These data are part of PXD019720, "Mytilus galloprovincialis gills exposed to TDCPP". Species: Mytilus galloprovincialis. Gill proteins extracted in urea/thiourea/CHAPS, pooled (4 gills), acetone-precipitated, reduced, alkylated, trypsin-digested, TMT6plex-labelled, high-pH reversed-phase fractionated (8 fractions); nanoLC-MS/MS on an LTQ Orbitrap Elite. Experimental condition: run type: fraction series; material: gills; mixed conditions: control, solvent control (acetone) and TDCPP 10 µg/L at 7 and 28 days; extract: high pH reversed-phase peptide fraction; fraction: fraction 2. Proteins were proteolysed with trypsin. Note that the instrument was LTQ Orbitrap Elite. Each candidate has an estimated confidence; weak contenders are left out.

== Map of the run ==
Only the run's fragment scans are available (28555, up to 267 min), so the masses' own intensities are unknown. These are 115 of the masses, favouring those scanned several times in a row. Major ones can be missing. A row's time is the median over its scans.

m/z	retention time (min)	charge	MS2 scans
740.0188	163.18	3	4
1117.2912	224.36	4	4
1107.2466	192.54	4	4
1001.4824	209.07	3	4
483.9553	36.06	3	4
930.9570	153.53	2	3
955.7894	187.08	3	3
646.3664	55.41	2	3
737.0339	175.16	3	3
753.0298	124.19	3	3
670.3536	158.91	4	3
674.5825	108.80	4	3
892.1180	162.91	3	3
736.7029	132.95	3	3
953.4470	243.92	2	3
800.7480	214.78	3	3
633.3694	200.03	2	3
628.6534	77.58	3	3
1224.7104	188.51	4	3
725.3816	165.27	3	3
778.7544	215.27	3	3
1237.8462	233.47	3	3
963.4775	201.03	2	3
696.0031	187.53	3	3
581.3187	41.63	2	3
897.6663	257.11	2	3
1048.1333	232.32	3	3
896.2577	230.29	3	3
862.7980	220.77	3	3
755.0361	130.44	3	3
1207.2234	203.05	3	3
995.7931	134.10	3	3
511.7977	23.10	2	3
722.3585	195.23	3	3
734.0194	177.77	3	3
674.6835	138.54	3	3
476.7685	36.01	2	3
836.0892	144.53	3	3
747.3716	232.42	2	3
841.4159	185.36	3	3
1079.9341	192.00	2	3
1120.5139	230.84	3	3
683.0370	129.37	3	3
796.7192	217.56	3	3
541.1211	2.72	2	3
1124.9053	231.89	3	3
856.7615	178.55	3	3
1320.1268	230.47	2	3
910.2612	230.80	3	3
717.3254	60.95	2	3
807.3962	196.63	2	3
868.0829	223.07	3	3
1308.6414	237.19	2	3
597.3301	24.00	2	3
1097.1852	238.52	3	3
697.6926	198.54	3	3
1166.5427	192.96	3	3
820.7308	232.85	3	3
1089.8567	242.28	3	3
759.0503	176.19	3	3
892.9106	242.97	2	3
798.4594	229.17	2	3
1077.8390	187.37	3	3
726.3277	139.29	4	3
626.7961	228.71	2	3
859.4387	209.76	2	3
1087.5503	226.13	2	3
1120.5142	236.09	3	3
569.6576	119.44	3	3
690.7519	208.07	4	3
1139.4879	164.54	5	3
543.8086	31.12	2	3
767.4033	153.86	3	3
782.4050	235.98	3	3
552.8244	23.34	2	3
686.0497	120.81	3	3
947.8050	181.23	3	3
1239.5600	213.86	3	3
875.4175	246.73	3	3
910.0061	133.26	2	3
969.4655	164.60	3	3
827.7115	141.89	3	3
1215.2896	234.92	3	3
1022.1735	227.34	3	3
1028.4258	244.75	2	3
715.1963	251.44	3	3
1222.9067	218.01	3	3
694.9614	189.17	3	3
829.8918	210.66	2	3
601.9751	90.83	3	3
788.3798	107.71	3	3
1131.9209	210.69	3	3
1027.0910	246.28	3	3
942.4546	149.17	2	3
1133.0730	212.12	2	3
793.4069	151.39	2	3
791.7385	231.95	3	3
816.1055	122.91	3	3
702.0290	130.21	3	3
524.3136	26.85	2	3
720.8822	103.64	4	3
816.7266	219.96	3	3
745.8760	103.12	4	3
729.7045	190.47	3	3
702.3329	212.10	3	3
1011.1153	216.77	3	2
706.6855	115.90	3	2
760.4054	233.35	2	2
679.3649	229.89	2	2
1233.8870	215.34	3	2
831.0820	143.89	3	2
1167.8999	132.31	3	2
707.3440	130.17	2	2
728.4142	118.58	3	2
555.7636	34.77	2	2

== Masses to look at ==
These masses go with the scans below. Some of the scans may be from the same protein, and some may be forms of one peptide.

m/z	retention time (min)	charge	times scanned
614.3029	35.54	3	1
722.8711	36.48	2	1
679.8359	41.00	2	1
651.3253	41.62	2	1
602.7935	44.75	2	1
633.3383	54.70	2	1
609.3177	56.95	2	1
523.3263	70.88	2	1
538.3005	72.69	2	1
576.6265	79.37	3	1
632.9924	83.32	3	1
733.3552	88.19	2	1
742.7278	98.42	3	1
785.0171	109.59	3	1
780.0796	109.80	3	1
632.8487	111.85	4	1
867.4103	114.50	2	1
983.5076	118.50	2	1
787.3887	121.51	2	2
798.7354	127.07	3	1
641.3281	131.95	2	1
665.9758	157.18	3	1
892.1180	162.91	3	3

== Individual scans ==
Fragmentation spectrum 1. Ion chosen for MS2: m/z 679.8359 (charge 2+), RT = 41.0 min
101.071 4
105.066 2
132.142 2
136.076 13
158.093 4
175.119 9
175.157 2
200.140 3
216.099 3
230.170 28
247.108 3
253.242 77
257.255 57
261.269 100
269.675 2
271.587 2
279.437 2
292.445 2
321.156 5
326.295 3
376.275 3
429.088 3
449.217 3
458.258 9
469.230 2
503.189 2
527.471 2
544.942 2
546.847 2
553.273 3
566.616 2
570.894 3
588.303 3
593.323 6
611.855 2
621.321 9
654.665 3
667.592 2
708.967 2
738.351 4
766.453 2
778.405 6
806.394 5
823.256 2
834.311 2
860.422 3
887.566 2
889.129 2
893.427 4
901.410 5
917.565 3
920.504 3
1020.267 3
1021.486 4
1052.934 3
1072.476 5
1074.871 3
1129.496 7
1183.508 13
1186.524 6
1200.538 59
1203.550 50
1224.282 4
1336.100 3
Ranked matches:
1) (tmt)-GGNYGQSQYR - 0.90
From: Epidermal growth factor receptor kinase substrate 8 (MGAL_10B049922, A0A8B6GM96)
Explained peaks:
- Imm-Q, 101.071
- Imm-Y, 136.076
- y1-NH3, 158.093
- y1, 175.119
- whole tag, 230.170
- y2-NH3, 321.156
- y3-NH3, 449.217
- b3, 458.258
- y4, 553.273
- a4, 593.323
- b4, 621.321
- y6, 738.351
- a6, 778.405
- b6, 806.394
- b7, 893.427
- y7, 901.410
- b8, 1021.486
- y9, 1072.476

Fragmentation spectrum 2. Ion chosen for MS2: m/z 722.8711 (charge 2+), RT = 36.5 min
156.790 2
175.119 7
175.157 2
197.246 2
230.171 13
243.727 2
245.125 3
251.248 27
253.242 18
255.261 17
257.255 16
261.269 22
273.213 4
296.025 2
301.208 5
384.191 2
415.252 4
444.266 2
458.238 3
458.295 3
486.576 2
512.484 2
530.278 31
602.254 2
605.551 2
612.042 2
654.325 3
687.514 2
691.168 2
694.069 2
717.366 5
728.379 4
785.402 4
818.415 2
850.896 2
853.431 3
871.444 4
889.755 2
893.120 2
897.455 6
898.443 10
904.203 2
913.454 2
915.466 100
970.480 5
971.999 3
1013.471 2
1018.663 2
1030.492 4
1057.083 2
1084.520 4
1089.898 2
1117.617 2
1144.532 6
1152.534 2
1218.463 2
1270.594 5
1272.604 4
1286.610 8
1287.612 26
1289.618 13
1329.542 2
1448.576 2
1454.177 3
Ranked matches:
1) (tmt)-ANDPTGQGNVSR - 0.99
From: EF-hand domain-containing protein (MGAL_10B057750, A0A8B6FD99)
Explained peaks:
- y1, 175.119
- whole tag, 230.171
- y2-NH3, 245.125
- a1, 273.213
- b1, 301.208
- internal PTGQ, 384.191
- b2, 415.252
- y9++, 458.238
- b3, 530.278
- y7, 717.366
- b5, 728.379
- b6, 785.402
- y8, 818.415
- y9-H2O, 897.455
- y9-NH3, 898.443
- b7, 913.454
- y9, 915.466
- b8, 970.480
- y10-NH3, 1013.471
- y10, 1030.492
- b9, 1084.520
- y11, 1144.532

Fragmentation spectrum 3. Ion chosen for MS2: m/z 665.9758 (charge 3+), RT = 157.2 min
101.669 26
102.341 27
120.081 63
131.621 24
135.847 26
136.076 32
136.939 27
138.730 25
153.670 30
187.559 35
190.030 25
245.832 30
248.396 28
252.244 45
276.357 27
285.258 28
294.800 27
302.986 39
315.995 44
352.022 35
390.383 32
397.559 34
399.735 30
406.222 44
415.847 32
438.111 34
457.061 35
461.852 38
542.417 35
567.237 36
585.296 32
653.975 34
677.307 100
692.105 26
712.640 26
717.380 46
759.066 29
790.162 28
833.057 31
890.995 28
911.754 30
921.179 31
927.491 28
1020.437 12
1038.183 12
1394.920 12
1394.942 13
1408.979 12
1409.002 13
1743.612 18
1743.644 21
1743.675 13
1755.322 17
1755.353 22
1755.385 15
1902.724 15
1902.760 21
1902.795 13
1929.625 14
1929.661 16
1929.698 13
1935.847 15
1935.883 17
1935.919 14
Ranked matches:
1) (tmt)-QLMDC(cam)VDEVAMDANR - 0.60
2) something else - 0.40
From: Eukaryotic translation initiation factor 3 subunit H (MGAL_10B032148, A0A8B6CXE3), if the peptide is right
Explained peaks:
- y6, 677.307
- b4, 717.380
- y9, 1020.437

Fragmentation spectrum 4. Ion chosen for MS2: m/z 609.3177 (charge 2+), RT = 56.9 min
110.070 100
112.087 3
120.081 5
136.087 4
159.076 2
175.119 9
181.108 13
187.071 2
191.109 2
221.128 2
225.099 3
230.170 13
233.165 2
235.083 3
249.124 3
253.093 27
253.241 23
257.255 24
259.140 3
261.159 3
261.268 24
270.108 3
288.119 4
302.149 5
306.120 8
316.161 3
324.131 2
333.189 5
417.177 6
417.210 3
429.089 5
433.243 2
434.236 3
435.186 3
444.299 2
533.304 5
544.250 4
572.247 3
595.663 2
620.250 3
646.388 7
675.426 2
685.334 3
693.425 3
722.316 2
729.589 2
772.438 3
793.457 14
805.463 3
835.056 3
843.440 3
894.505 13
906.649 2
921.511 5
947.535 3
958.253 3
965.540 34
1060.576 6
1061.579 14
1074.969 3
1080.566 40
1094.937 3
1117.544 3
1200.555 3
Ranked matches:
1) HDATFIVTGTR - 0.99
From: UspA domain-containing protein (MGAL_10B072729, A0A8B6GM25)
Explained peaks:
- Imm-H, 110.070
- Imm-R-NH3, 112.087
- Imm-F, 120.081
- internal TG, 159.076
- y1, 175.119
- internal DA, 187.071
- internal TF-CO, 221.128
- a2, 225.099
- internal FI-CO, 233.165
- b2-H2O, 235.083
- internal TF, 249.124
- b2, 253.093
- y2-NH3, 259.140
- internal FI, 261.159
- internal DAT-H2O, 270.108
- internal DAT, 288.119
- b3-H2O, 306.120
- y3-NH3, 316.161
- b3, 324.131
- y3, 333.189
- y4-NH3, 417.210
- internal ATFI, 433.243
- y4, 434.236
- internal DATF, 435.186
- y5, 533.304
- a5, 544.250
- b5, 572.247
- y6, 646.388
- b6, 685.334
- y7, 793.457
- y8, 894.505
- y9-H2O, 947.535
- y9, 965.540
- y10, 1080.566

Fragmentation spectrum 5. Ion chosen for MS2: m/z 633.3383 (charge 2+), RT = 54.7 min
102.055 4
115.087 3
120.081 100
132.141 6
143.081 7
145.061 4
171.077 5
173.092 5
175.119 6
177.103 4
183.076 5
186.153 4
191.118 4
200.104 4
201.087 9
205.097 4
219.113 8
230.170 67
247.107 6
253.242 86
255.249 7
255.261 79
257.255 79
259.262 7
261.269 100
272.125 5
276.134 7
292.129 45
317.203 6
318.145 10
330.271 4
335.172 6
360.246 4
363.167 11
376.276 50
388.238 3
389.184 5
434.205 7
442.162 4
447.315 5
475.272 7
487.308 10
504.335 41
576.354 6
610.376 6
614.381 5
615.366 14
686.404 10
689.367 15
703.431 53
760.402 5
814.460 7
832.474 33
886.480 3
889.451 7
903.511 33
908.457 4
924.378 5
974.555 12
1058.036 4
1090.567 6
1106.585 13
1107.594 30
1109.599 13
Ranked matches:
1) SGFAAEAQQK(tmt) - 0.99
From: Transgelin (MGAL_10B074503, A0A8B6CWL2)
Explained peaks:
- Imm-E, 102.055
- Imm-F, 120.081
- b2, 145.061
- whole tag, 230.170
- internal AAE, 272.125
- internal GFA, 276.134
- b3, 292.129
- a4, 335.172
- b4, 363.167
- y1, 376.276
- b5, 434.205
- y2-NH3, 487.308
- y2, 504.335
- y3-H2O, 614.381
- y3-NH3, 615.366
- y4-NH3, 686.404
- y4, 703.431
- y5-H2O, 814.460
- y5, 832.474
- y6-NH3, 886.480
- y6, 903.511
- y7, 974.555

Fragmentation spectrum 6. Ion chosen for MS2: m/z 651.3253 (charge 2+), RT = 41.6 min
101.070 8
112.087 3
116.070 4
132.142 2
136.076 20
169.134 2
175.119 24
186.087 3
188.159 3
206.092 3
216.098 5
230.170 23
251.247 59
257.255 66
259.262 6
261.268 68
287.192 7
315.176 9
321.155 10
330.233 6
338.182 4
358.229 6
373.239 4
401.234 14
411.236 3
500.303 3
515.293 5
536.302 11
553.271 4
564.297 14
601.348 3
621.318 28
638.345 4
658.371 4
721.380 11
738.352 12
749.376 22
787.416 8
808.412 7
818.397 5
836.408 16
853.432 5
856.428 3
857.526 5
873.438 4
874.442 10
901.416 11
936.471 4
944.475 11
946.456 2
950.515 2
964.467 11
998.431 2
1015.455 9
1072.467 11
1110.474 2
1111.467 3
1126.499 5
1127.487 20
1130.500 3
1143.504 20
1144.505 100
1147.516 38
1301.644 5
Against scan 1, the neutral mass is about 57.02 Da lighter. Recurring here: scan 1's y1, y4, y6 and y7. Moved by the same mass: that scan's b3 to 401.234 (b2 here), b4 to 564.297 (b3 here), b6 to 749.376 (b5 here), b7 to 836.408 (b6 here), b8 to 964.467 (b7 here).
Ranked matches:
1) (tmt)-GNYGQSQYR - 0.99
From: Epidermal growth factor receptor kinase substrate 8 (MGAL_10B049922, A0A8B6GM96)
Explained peaks:
- Imm-Q, 101.070
- Imm-R-NH3, 112.087
- Imm-Y, 136.076
- y1, 175.119
- whole tag, 230.170
- b1, 287.192
- y2-NH3, 321.155
- y2, 338.182
- a2, 373.239
- b2, 401.234
- a3, 536.302
- y4, 553.271
- b3, 564.297
- b4, 621.318
- a5, 721.380
- y6, 738.352
- b5, 749.376
- a6, 808.412
- b6-H2O, 818.397
- b6, 836.408
- y7, 901.416
- a7, 936.471
- b7-H2O, 946.456
- b7, 964.467
- y8-NH3, 998.431
- y8, 1015.455
- parent, 1301.644

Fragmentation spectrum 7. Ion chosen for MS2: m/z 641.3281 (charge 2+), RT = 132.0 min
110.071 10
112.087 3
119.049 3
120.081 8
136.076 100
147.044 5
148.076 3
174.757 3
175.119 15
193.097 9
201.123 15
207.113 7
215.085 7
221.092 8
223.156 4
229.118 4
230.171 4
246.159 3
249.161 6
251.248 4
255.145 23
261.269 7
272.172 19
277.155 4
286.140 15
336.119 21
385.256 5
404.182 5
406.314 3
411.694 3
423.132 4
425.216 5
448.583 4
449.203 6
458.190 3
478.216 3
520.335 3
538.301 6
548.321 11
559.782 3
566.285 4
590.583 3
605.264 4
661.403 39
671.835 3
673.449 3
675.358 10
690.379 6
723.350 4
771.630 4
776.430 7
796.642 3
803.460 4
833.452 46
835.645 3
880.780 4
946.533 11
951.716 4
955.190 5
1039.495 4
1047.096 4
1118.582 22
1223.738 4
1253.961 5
Ranked matches:
1) YGDIGDIYIPR - 0.99
From: Splicing factor, arginine/serine-rich 2 (MGAL_10B030242, A0A8B6D9Q5)
Explained peaks:
- Imm-R-NH3, 112.087
- Imm-Y, 136.076
- y1, 175.119
- a2, 193.097
- internal DI-CO, 201.123
- b2, 221.092
- internal DI, 229.118
- internal IY-CO, 249.161
- y2-NH3, 255.145
- y2, 272.172
- internal IY, 277.155
- internal GDI, 286.140
- b3, 336.119
- y3, 385.256
- b4, 449.203
- y4, 548.321
- y5, 661.403
- y6, 776.430
- y7, 833.452
- y8, 946.533
- y10, 1118.582

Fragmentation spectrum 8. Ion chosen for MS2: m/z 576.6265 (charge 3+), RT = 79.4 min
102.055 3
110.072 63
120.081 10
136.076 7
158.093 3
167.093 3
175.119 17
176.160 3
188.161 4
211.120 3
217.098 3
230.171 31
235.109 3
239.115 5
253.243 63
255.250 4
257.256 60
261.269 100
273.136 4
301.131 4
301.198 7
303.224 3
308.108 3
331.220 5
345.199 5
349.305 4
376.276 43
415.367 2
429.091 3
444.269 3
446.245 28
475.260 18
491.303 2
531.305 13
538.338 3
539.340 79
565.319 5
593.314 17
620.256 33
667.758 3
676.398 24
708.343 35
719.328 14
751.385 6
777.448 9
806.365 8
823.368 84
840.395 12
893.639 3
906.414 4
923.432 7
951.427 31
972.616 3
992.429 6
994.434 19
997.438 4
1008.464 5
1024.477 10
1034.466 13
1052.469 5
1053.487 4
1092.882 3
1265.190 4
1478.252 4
Ranked matches:
1) (tmt)-TDFDDQTHYK(tmt) - 0.99
From: Uncharacterized protein (MGAL_10B077303, A0A8B6DMT7)
Explained peaks:
- Imm-H, 110.072
- Imm-F, 120.081
- Imm-Y, 136.076
- internal TH-CO, 211.120
- whole tag, 230.171
- internal TH, 239.115
- internal HY-CO, 273.136
- internal HY, 301.131
- a1, 303.224
- b1, 331.220
- y1, 376.276
- b2, 446.245
- y2, 539.340
- a3, 565.319
- b3, 593.314
- y3, 676.398
- b4, 708.343
- y4, 777.448
- b5, 823.368
- a6, 923.432
- b6, 951.427
- a7, 1024.477
- b7-H2O, 1034.466
- b7, 1052.469

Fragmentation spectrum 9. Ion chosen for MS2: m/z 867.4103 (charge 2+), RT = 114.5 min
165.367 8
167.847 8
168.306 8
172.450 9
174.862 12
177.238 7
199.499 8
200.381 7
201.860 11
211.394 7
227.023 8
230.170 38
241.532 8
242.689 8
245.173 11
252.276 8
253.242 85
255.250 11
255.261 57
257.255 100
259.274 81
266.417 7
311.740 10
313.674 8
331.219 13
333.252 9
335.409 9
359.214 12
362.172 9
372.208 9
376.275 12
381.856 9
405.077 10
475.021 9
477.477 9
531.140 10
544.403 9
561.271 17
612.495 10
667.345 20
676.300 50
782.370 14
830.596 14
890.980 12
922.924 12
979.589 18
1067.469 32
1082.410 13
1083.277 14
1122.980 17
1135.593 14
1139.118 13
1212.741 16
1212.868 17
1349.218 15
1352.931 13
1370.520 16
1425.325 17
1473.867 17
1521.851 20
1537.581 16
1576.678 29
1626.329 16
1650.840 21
Ranked matches:
1) (tmt)-ESDDIYDMC(cam)K(tmt) - 0.99
From: Uncharacterized protein (MGAL_10B006037, A0A8B6E3I9)
Explained peaks:
- whole tag, 230.170
- a1, 331.219
- b1, 359.214
- y1, 376.275
- b3, 561.271
- y3, 667.345
- b4, 676.300
- y4, 782.370
- b7, 1067.469

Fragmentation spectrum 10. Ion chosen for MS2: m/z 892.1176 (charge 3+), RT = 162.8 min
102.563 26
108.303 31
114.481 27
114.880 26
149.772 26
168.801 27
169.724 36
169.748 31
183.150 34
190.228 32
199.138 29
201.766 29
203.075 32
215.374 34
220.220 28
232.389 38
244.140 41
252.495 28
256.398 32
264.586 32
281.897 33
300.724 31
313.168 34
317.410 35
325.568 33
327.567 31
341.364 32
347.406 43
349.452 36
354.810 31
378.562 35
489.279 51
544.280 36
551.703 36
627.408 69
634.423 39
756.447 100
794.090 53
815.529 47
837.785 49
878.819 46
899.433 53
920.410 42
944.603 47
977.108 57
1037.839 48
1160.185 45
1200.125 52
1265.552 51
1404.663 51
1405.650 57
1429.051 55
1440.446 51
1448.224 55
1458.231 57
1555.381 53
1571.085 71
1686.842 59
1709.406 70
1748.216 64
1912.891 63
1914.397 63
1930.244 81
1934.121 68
Ranked matches:
1) (tmt)-VANLEALSENPDVSDSLSDVQSR - 0.60
2) something else - 0.40
From: Nesprin-1 (MGAL_10B088968, A0A8B6F2T3), if the peptide is right
Explained peaks:
- y2-H2O, 244.140
- y4, 489.279
- b4, 627.408
- b5, 756.447
- y13, 1404.663

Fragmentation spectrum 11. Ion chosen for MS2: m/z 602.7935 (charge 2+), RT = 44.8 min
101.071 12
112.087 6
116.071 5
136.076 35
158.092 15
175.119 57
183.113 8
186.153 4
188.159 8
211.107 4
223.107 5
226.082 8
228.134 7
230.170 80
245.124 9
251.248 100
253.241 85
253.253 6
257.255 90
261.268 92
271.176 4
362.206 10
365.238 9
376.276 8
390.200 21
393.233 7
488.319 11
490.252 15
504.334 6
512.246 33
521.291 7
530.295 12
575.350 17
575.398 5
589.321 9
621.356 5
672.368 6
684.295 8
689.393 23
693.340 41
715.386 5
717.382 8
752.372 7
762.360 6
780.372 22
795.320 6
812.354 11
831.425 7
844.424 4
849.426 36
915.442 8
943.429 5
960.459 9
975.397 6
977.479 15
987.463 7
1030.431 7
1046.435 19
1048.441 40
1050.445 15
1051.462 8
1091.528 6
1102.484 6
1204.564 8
Ranked matches:
1) (tmt)-YQGDSYSR - 0.99
From: Cilia-and flagella-associated protein 96 (MGAL_10B017616, A0A8B6EGF0)
Explained peaks:
- Imm-Q, 101.071
- Imm-R-NH3, 112.087
- Imm-Y, 136.076
- y1-NH3, 158.092
- y1, 175.119
- whole tag, 230.170
- y2-NH3, 245.124
- a1, 365.238
- b1, 393.233
- y4, 512.246
- b2, 521.291
- y6, 684.295
- b4, 693.340
- a5, 752.372
- b5-H2O, 762.360
- b5, 780.372
- y7-NH3, 795.320
- y7, 812.354
- a6, 915.442
- b6, 943.429

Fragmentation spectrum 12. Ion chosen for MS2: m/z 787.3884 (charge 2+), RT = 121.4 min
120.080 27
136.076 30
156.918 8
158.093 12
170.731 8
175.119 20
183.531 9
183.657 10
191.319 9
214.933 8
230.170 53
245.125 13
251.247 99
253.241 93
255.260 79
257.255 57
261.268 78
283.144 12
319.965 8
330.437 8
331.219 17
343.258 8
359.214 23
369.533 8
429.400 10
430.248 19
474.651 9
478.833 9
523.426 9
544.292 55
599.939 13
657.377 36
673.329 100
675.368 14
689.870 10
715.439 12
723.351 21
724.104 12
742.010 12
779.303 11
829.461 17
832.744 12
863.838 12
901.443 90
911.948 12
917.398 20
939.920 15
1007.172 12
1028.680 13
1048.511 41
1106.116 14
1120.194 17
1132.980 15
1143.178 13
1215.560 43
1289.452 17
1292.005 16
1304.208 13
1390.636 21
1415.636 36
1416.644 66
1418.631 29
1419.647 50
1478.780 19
Ranked matches:
1) (tmt)-EANIEDFYTSR - 0.99
From: alpha-L-fucosidase (MGAL_10B081586, A0A8B6FWX1)
Explained peaks:
- Imm-F, 120.080
- Imm-Y, 136.076
- y1-NH3, 158.093
- y1, 175.119
- whole tag, 230.170
- y2-NH3, 245.125
- a1, 331.219
- b1, 359.214
- b2, 430.248
- b3, 544.292
- b4, 657.377
- y5, 673.329
- b6, 901.443
- y7, 917.398
- b7, 1048.511
- y10, 1215.560

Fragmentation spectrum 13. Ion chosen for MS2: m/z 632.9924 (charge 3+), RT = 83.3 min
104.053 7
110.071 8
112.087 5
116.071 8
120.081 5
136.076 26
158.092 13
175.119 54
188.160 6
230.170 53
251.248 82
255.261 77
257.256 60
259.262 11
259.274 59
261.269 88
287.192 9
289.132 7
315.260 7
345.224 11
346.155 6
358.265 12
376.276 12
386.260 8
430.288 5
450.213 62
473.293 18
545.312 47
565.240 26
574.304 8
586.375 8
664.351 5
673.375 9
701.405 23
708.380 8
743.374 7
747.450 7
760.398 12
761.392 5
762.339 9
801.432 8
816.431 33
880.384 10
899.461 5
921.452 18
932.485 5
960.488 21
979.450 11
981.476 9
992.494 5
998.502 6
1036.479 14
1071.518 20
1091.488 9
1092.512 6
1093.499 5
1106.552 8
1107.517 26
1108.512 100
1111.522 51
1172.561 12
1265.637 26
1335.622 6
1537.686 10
Ranked matches:
1) (tmt)-LSDYTGDRNTLQER - 0.90
From: Nesprin-1 (MGAL_10B088968, A0A8B6F2T3)
Explained peaks:
- Imm-R-NH3, 112.087
- Imm-Y, 136.076
- y1-NH3, 158.092
- y1, 175.119
- whole tag, 230.170
- a1, 315.260
- b2, 430.288
- b3, 545.312
- b4, 708.380
- y6-NH3, 743.374
- y6, 760.398
- b7, 981.476
- y9-NH3, 1071.518
- y10-NH3, 1172.561
- y13-NH3, 1537.686

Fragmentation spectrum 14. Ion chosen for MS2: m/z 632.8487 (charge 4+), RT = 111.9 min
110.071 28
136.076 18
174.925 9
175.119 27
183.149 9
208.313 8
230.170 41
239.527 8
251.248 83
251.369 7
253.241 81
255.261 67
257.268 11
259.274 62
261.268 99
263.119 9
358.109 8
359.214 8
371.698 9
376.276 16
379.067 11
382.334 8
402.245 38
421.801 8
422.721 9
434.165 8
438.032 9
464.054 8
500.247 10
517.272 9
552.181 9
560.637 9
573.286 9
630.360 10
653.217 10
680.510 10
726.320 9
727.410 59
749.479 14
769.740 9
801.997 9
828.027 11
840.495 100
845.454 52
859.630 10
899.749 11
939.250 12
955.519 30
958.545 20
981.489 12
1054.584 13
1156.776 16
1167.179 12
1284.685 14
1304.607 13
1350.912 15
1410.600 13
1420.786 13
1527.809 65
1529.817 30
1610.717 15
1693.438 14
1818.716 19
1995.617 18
Ranked matches:
1) (tmt)-EVRDN(deam)GDTK(tmt)VDLPIDQVR - 0.90
From: Doublecortin domain-containing protein (MGAL_10B071008, A0A8B6FSL6)
Explained peaks:
- y1, 175.119
- whole tag, 230.170
- b1, 359.214
- y3, 402.245
- b5++, 422.721
- y4-NH3, 500.247
- y4, 517.272
- y5, 630.360
- y6, 727.410
- y7, 840.495
- y8, 955.519
- y9, 1054.584

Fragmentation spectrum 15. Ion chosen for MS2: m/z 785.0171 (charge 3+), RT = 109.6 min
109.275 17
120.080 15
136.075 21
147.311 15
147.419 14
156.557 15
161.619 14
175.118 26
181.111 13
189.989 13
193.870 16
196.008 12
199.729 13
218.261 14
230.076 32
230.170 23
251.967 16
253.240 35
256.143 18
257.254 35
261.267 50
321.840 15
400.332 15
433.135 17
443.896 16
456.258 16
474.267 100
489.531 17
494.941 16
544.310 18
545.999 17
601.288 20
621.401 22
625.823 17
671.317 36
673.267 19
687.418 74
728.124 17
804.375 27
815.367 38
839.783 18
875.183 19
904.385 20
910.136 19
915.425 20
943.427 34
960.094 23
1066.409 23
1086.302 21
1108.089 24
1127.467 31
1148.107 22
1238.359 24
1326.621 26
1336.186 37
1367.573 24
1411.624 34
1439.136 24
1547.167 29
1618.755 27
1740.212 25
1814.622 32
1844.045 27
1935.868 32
Ranked matches:
1) (tmt)-NPDN(deam)SGQPWC(cam)YTNDPTTR - 0.50
2) (tmt)-N(deam)PDNSGQPWC(cam)YTNDPTTR - 0.30
3) something else - 0.20
From: Uncharacterized protein (MGAL_10B067132, A0A8B6CIF8), if the peptide is right
Explained peaks, assuming the first:
- Imm-Y, 136.075
- y1, 175.118
- whole tag, 230.170
- y4-H2O, 456.258
- y4, 474.267
- b4, 671.317
- y7, 804.375
- b6, 815.367
- b7, 943.427
- y9, 1127.467

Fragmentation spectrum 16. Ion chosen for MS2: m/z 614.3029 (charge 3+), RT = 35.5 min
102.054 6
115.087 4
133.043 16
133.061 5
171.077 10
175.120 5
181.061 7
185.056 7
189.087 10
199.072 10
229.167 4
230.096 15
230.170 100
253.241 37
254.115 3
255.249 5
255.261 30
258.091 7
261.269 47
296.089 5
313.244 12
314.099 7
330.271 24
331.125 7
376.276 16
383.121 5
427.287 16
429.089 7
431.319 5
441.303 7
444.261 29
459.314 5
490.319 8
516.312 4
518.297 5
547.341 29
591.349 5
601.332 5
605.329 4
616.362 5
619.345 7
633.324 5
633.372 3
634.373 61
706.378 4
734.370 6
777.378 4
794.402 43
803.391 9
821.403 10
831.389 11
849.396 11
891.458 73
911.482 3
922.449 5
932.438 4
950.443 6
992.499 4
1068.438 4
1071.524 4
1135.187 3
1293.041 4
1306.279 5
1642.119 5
Ranked matches:
1) ESDC(cam)K(tmt)TPC(cam)SGNK(tmt) - 0.99
From: Uncharacterized protein (MGAL_10B067132, A0A8B6CIF8)
Explained peaks:
- a1, 102.054
- Imm-C(cam), 133.043
- a2, 189.087
- b2-H2O, 199.072
- whole tag, 230.170
- b3-H2O, 314.099
- y1, 376.276
- y2, 490.319
- y3, 547.341
- internal C(cam)K(tmt)T-H2O, 601.332
- y4-H2O, 616.362
- internal C(cam)K(tmt)T, 619.345
- internal DC(cam)K(tmt), 633.324
- y4, 634.373
- internal DC(cam)K(tmt)T, 734.370
- y5-NH3, 777.378
- y5, 794.402
- a5, 821.403
- b5-H2O, 831.389
- b5, 849.396
- y6, 891.458
- a6, 922.449
- b6-H2O, 932.438
- b6, 950.443
- y7, 992.499

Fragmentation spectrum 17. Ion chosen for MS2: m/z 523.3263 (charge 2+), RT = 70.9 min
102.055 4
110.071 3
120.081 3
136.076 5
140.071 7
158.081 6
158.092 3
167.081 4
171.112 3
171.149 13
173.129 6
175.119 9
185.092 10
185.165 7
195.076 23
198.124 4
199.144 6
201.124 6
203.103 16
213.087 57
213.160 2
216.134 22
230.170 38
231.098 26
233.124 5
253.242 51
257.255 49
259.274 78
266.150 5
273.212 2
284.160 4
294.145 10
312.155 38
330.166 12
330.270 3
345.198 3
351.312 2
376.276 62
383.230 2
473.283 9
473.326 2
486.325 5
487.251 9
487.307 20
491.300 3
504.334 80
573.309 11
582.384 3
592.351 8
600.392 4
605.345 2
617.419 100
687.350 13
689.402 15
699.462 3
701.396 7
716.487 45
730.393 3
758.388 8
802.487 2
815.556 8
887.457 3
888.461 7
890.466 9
Ranked matches:
1) ETVVLQK(tmt) - 0.99
From: Fucolectin tachylectin-4 pentraxin-1 domain-containing protein (MGAL_10B059956, A0A8B6E4M4)
Explained peaks:
- a1, 102.055
- internal VV-CO, 171.149
- internal TV-CO, 173.129
- internal VL-CO, 185.165
- internal VV, 199.144
- internal TV, 201.124
- a2, 203.103
- b2-H2O, 213.087
- internal VL, 213.160
- whole tag, 230.170
- b2, 231.098
- b3-H2O, 312.155
- b3, 330.166
- y1, 376.276
- y2-H2O, 486.325
- y2-NH3, 487.307
- y2, 504.334
- y3-NH3, 600.392
- y3, 617.419
- y4-NH3, 699.462
- y4, 716.487
- y5, 815.556

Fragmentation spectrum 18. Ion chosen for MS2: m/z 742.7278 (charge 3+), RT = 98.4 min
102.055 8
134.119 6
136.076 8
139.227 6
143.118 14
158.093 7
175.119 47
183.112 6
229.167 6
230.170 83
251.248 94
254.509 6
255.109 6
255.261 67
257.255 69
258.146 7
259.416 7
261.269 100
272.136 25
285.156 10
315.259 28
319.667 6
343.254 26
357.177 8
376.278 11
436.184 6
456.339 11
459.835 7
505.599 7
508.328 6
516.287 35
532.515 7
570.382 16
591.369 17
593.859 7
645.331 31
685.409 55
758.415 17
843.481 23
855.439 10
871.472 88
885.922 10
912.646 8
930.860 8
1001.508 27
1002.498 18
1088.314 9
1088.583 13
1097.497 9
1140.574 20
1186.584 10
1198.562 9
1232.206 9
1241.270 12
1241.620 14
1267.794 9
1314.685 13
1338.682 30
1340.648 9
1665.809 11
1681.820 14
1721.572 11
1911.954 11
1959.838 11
Ranked matches:
1) (tmt)-ILNDGEPTRENIEAGVNR - 0.99
From: BCL2-associated athanogene 6 (MGAL_10B069681, A0A8B6G586)
Explained peaks:
- Imm-E, 102.055
- y1-NH3, 158.093
- y1, 175.119
- whole tag, 230.170
- y2-NH3, 272.136
- a1, 315.259
- b1, 343.254
- internal ENI, 357.177
- b2, 456.339
- y5, 516.287
- b3, 570.382
- y6, 645.331
- b4, 685.409
- y7, 758.415
- a6, 843.481
- y8-NH3, 855.439
- b6, 871.472
- y16++, 885.922
- y9, 1001.508
- y10-NH3, 1140.574
- y11-NH3, 1241.620
- y12-NH3, 1338.682

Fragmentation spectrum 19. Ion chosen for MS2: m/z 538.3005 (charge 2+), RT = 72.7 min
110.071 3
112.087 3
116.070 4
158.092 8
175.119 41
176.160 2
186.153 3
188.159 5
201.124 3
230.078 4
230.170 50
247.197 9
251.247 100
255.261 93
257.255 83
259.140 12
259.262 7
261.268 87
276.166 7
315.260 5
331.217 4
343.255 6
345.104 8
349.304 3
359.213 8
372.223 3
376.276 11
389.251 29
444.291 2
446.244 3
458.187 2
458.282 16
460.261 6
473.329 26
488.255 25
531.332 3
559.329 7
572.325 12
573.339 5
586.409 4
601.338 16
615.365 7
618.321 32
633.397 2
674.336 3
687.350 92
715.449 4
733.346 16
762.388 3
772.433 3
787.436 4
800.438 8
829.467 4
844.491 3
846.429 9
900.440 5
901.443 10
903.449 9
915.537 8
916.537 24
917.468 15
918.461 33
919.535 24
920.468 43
Ranked matches:
1) (tmt)-LDNDITR - 0.85
2) something else - 0.15
From: Fumarylacetoacetase (MGAL_10B012253, A0A8B6HBA9)
Explained peaks:
- Imm-R-NH3, 112.087
- y1-NH3, 158.092
- y1, 175.119
- whole tag, 230.170
- y2-NH3, 259.140
- y2, 276.166
- a1, 315.260
- b1, 343.255
- internal DND, 345.104
- y3-NH3, 372.223
- y3, 389.251
- internal DNDI, 458.187
- b2, 458.282
- b3, 572.325
- y5, 618.321
- b4, 687.350
- y6, 733.346
- b5, 800.438

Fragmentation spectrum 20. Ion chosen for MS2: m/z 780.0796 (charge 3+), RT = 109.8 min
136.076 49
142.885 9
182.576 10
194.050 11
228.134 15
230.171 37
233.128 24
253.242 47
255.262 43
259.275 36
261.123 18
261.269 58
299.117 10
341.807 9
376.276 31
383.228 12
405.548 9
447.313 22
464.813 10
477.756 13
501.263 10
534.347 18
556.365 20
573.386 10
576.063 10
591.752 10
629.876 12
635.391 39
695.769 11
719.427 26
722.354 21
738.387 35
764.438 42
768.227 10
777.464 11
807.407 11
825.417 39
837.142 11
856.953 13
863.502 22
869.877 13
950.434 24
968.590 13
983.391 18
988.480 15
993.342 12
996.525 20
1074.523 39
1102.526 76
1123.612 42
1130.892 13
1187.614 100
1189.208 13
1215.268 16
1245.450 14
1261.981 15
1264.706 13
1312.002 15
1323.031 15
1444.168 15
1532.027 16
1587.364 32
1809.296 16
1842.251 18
Ranked matches:
1) QARPVADSYNIPYVETSAK(tmt) - 0.99
From: small monomeric GTPase (MGAL_10B027263, A0A8B6DDK2)
Explained peaks:
- Imm-Y, 136.076
- whole tag, 230.171
- y1, 376.276
- y2, 447.313
- y3, 534.347
- y4, 635.391
- b7, 738.387
- y5, 764.438
- b8-H2O, 807.407
- b8, 825.417
- y6, 863.502
- b9, 988.480
- b10, 1102.526
- y8, 1123.612

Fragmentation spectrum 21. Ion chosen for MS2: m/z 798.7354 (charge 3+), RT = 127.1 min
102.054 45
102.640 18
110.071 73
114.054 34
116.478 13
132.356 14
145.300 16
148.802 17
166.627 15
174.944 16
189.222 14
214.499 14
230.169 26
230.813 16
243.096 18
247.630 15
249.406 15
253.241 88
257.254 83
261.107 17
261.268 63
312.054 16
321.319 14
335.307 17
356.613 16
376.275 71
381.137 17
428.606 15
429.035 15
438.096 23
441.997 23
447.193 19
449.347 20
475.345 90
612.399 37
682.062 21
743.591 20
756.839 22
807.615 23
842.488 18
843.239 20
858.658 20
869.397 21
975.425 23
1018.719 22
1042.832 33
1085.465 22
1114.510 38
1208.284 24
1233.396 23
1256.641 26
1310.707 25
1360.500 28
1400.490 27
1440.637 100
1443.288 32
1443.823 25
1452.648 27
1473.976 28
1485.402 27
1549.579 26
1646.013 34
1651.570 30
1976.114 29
Ranked matches:
1) (ac)-AELNMELRDPNDLNDHVK(tmt) - 0.90
From: Caveolin (MGAL_10B026685, A0A8B6G7K2)
Explained peaks:
- Imm-E, 102.054
- Imm-H, 110.071
- b1, 114.054
- whole tag, 230.169
- b2, 243.096
- y1, 376.275
- y2, 475.345
- y3, 612.399
- b9, 1114.510
- b12, 1440.637

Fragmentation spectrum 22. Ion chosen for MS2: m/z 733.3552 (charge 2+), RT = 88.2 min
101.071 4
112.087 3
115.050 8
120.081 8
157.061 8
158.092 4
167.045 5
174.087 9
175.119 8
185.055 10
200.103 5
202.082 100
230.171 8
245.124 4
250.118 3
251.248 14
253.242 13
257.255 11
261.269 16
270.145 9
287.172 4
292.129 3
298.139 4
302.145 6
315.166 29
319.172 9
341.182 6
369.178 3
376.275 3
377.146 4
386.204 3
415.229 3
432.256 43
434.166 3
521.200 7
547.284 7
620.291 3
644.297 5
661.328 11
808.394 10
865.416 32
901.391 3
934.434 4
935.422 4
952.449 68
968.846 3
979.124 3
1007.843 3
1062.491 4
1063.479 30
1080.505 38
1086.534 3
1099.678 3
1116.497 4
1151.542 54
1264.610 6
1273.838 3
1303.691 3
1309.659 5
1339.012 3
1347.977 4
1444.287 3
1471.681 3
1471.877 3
Ranked matches:
1) SNLAQSGFNDLGSR - 0.99
From: Uncharacterized protein (MGAL_10B020783, A0A8B6FSK2)
Explained peaks:
- Imm-Q, 101.071
- Imm-R-NH3, 112.087
- Imm-F, 120.081
- y1-NH3, 158.092
- a2, 174.087
- y1, 175.119
- b2-NH3, 185.055
- internal AQ, 200.103
- b2, 202.082
- y2-NH3, 245.124
- a3, 287.172
- internal SGF, 292.129
- b3-NH3, 298.139
- y3-NH3, 302.145
- b3, 315.166
- y3, 319.172
- b4-NH3, 369.178
- internal FND, 377.146
- b4, 386.204
- y4-NH3, 415.229
- y4, 432.256
- internal GFND, 434.166
- y5, 547.284
- y6-NH3, 644.297
- y6, 661.328
- y7, 808.394
- y8, 865.416
- y9-H2O, 934.434
- y9-NH3, 935.422
- y9, 952.449
- y10-H2O, 1062.491
- y10-NH3, 1063.479
- y10, 1080.505
- y11, 1151.542

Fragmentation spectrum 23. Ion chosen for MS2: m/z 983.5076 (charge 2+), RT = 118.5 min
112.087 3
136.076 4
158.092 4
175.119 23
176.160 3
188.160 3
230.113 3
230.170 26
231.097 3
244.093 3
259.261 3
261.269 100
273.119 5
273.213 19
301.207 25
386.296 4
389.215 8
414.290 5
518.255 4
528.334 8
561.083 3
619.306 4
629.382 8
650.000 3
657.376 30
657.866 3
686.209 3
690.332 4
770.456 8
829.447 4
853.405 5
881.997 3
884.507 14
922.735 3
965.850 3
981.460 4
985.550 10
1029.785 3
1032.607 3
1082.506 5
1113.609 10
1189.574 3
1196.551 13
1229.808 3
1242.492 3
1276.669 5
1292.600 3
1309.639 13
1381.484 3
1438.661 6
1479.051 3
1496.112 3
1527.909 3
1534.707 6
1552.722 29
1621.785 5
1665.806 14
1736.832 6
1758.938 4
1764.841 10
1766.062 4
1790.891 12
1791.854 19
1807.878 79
Ranked matches:
1) (tmt)-AINELNTQYATEVDR - 0.75
2) something else - 0.25
Explained peaks:
- Imm-R-NH3, 112.087
- Imm-Y, 136.076
- y1-NH3, 158.092
- y1, 175.119
- internal TQ, 230.113
- whole tag, 230.170
- internal TE, 231.097
- internal NE, 244.093
- y2-NH3, 273.119
- a1, 273.213
- b1, 301.207
- a2, 386.296
- y3, 389.215
- b2, 414.290
- y4, 518.255
- b3, 528.334
- y5, 619.306
- a4, 629.382
- b4, 657.376
- y6, 690.332
- b5, 770.456
- y7, 853.405
- b6, 884.507
- y8, 981.460
- b7, 985.550
- y9, 1082.506
- b8, 1113.609
- y10, 1196.551
- b9, 1276.669
- y11-NH3, 1292.600
- y11, 1309.639
- y13-H2O, 1534.707
- y13, 1552.722
- y14, 1665.806

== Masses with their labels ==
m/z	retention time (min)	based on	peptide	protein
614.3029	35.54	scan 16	ESDC(cam)K(tmt)TPC(cam)SGNK(tmt)	Uncharacterized protein (A0A8B6CIF8)
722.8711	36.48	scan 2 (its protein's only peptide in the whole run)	(tmt)-ANDPTGQGNVSR	EF-hand domain-containing protein (A0A8B6FD99) (rests on one peptide)
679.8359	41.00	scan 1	(tmt)-GGNYGQSQYR	Epidermal growth factor receptor kinase substrate 8 (A0A8B6GM96)
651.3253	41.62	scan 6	(tmt)-GNYGQSQYR	Epidermal growth factor receptor kinase substrate 8 (A0A8B6GM96)
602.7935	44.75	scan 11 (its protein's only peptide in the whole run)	(tmt)-YQGDSYSR	Cilia-and flagella-associated protein 96 (A0A8B6EGF0) (rests on one peptide)
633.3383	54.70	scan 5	SGFAAEAQQK(tmt)	Transgelin (A0A8B6CWL2)
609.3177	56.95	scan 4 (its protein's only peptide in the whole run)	HDATFIVTGTR	UspA domain-containing protein (A0A8B6GM25) (rests on one peptide)
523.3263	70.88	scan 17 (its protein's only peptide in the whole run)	ETVVLQK(tmt)	Fucolectin tachylectin-4 pentraxin-1 domain-containing protein (A0A8B6E4M4) (rests on one peptide)
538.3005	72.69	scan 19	(tmt)-LDNDITR	Fumarylacetoacetase (A0A8B6HBA9)
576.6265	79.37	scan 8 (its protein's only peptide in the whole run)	(tmt)-TDFDDQTHYK(tmt)	Uncharacterized protein (A0A8B6DMT7) (rests on one peptide)
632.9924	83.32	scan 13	(tmt)-LSDYTGDRNTLQER	Nesprin-1 (A0A8B6F2T3)
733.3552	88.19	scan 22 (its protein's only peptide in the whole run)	SNLAQSGFNDLGSR	Uncharacterized protein (A0A8B6FSK2) (rests on one peptide)
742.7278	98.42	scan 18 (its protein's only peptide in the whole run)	(tmt)-ILNDGEPTRENIEAGVNR	BCL2-associated athanogene 6 (A0A8B6G586) (rests on one peptide)
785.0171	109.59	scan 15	(tmt)-NPDN(deam)SGQPWC(cam)YTNDPTTR (uncertain)	Uncharacterized protein (A0A8B6CIF8), if the peptide is right
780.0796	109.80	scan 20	QARPVADSYNIPYVETSAK(tmt)	small monomeric GTPase (A0A8B6DDK2)
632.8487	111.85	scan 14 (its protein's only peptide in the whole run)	(tmt)-EVRDN(deam)GDTK(tmt)VDLPIDQVR	Doublecortin domain-containing protein (A0A8B6FSL6) (rests on one peptide)
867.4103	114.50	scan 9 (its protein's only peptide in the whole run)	(tmt)-ESDDIYDMC(cam)K(tmt)	Uncharacterized protein (A0A8B6E3I9) (rests on one peptide)
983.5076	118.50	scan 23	(tmt)-AINELNTQYATEVDR (uncertain)	-
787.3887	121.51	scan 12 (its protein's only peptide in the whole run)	(tmt)-EANIEDFYTSR	alpha-L-fucosidase (A0A8B6FWX1) (rests on one peptide)
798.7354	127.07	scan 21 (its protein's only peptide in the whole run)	(ac)-AELNMELRDPNDLNDHVK(tmt)	Caveolin (A0A8B6G7K2) (rests on one peptide)
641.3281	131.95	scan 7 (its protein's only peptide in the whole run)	YGDIGDIYIPR	Splicing factor, arginine/serine-rich 2 (A0A8B6D9Q5) (rests on one peptide)
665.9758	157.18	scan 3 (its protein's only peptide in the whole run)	(tmt)-QLMDC(cam)VDEVAMDANR (uncertain)	Eukaryotic translation initiation factor 3 subunit H (A0A8B6CXE3), if the peptide is right (rests on one peptide)
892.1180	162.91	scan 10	(tmt)-VANLEALSENPDVSDSLSDVQSR (uncertain)	Nesprin-1 (A0A8B6F2T3), if the peptide is right

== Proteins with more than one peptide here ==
- Scans 1 and 6: 2 peptides of Epidermal growth factor receptor kinase substrate 8 (MGAL_10B049922, A0A8B6GM96). These scans cover residues 207-216 of its 988 residues.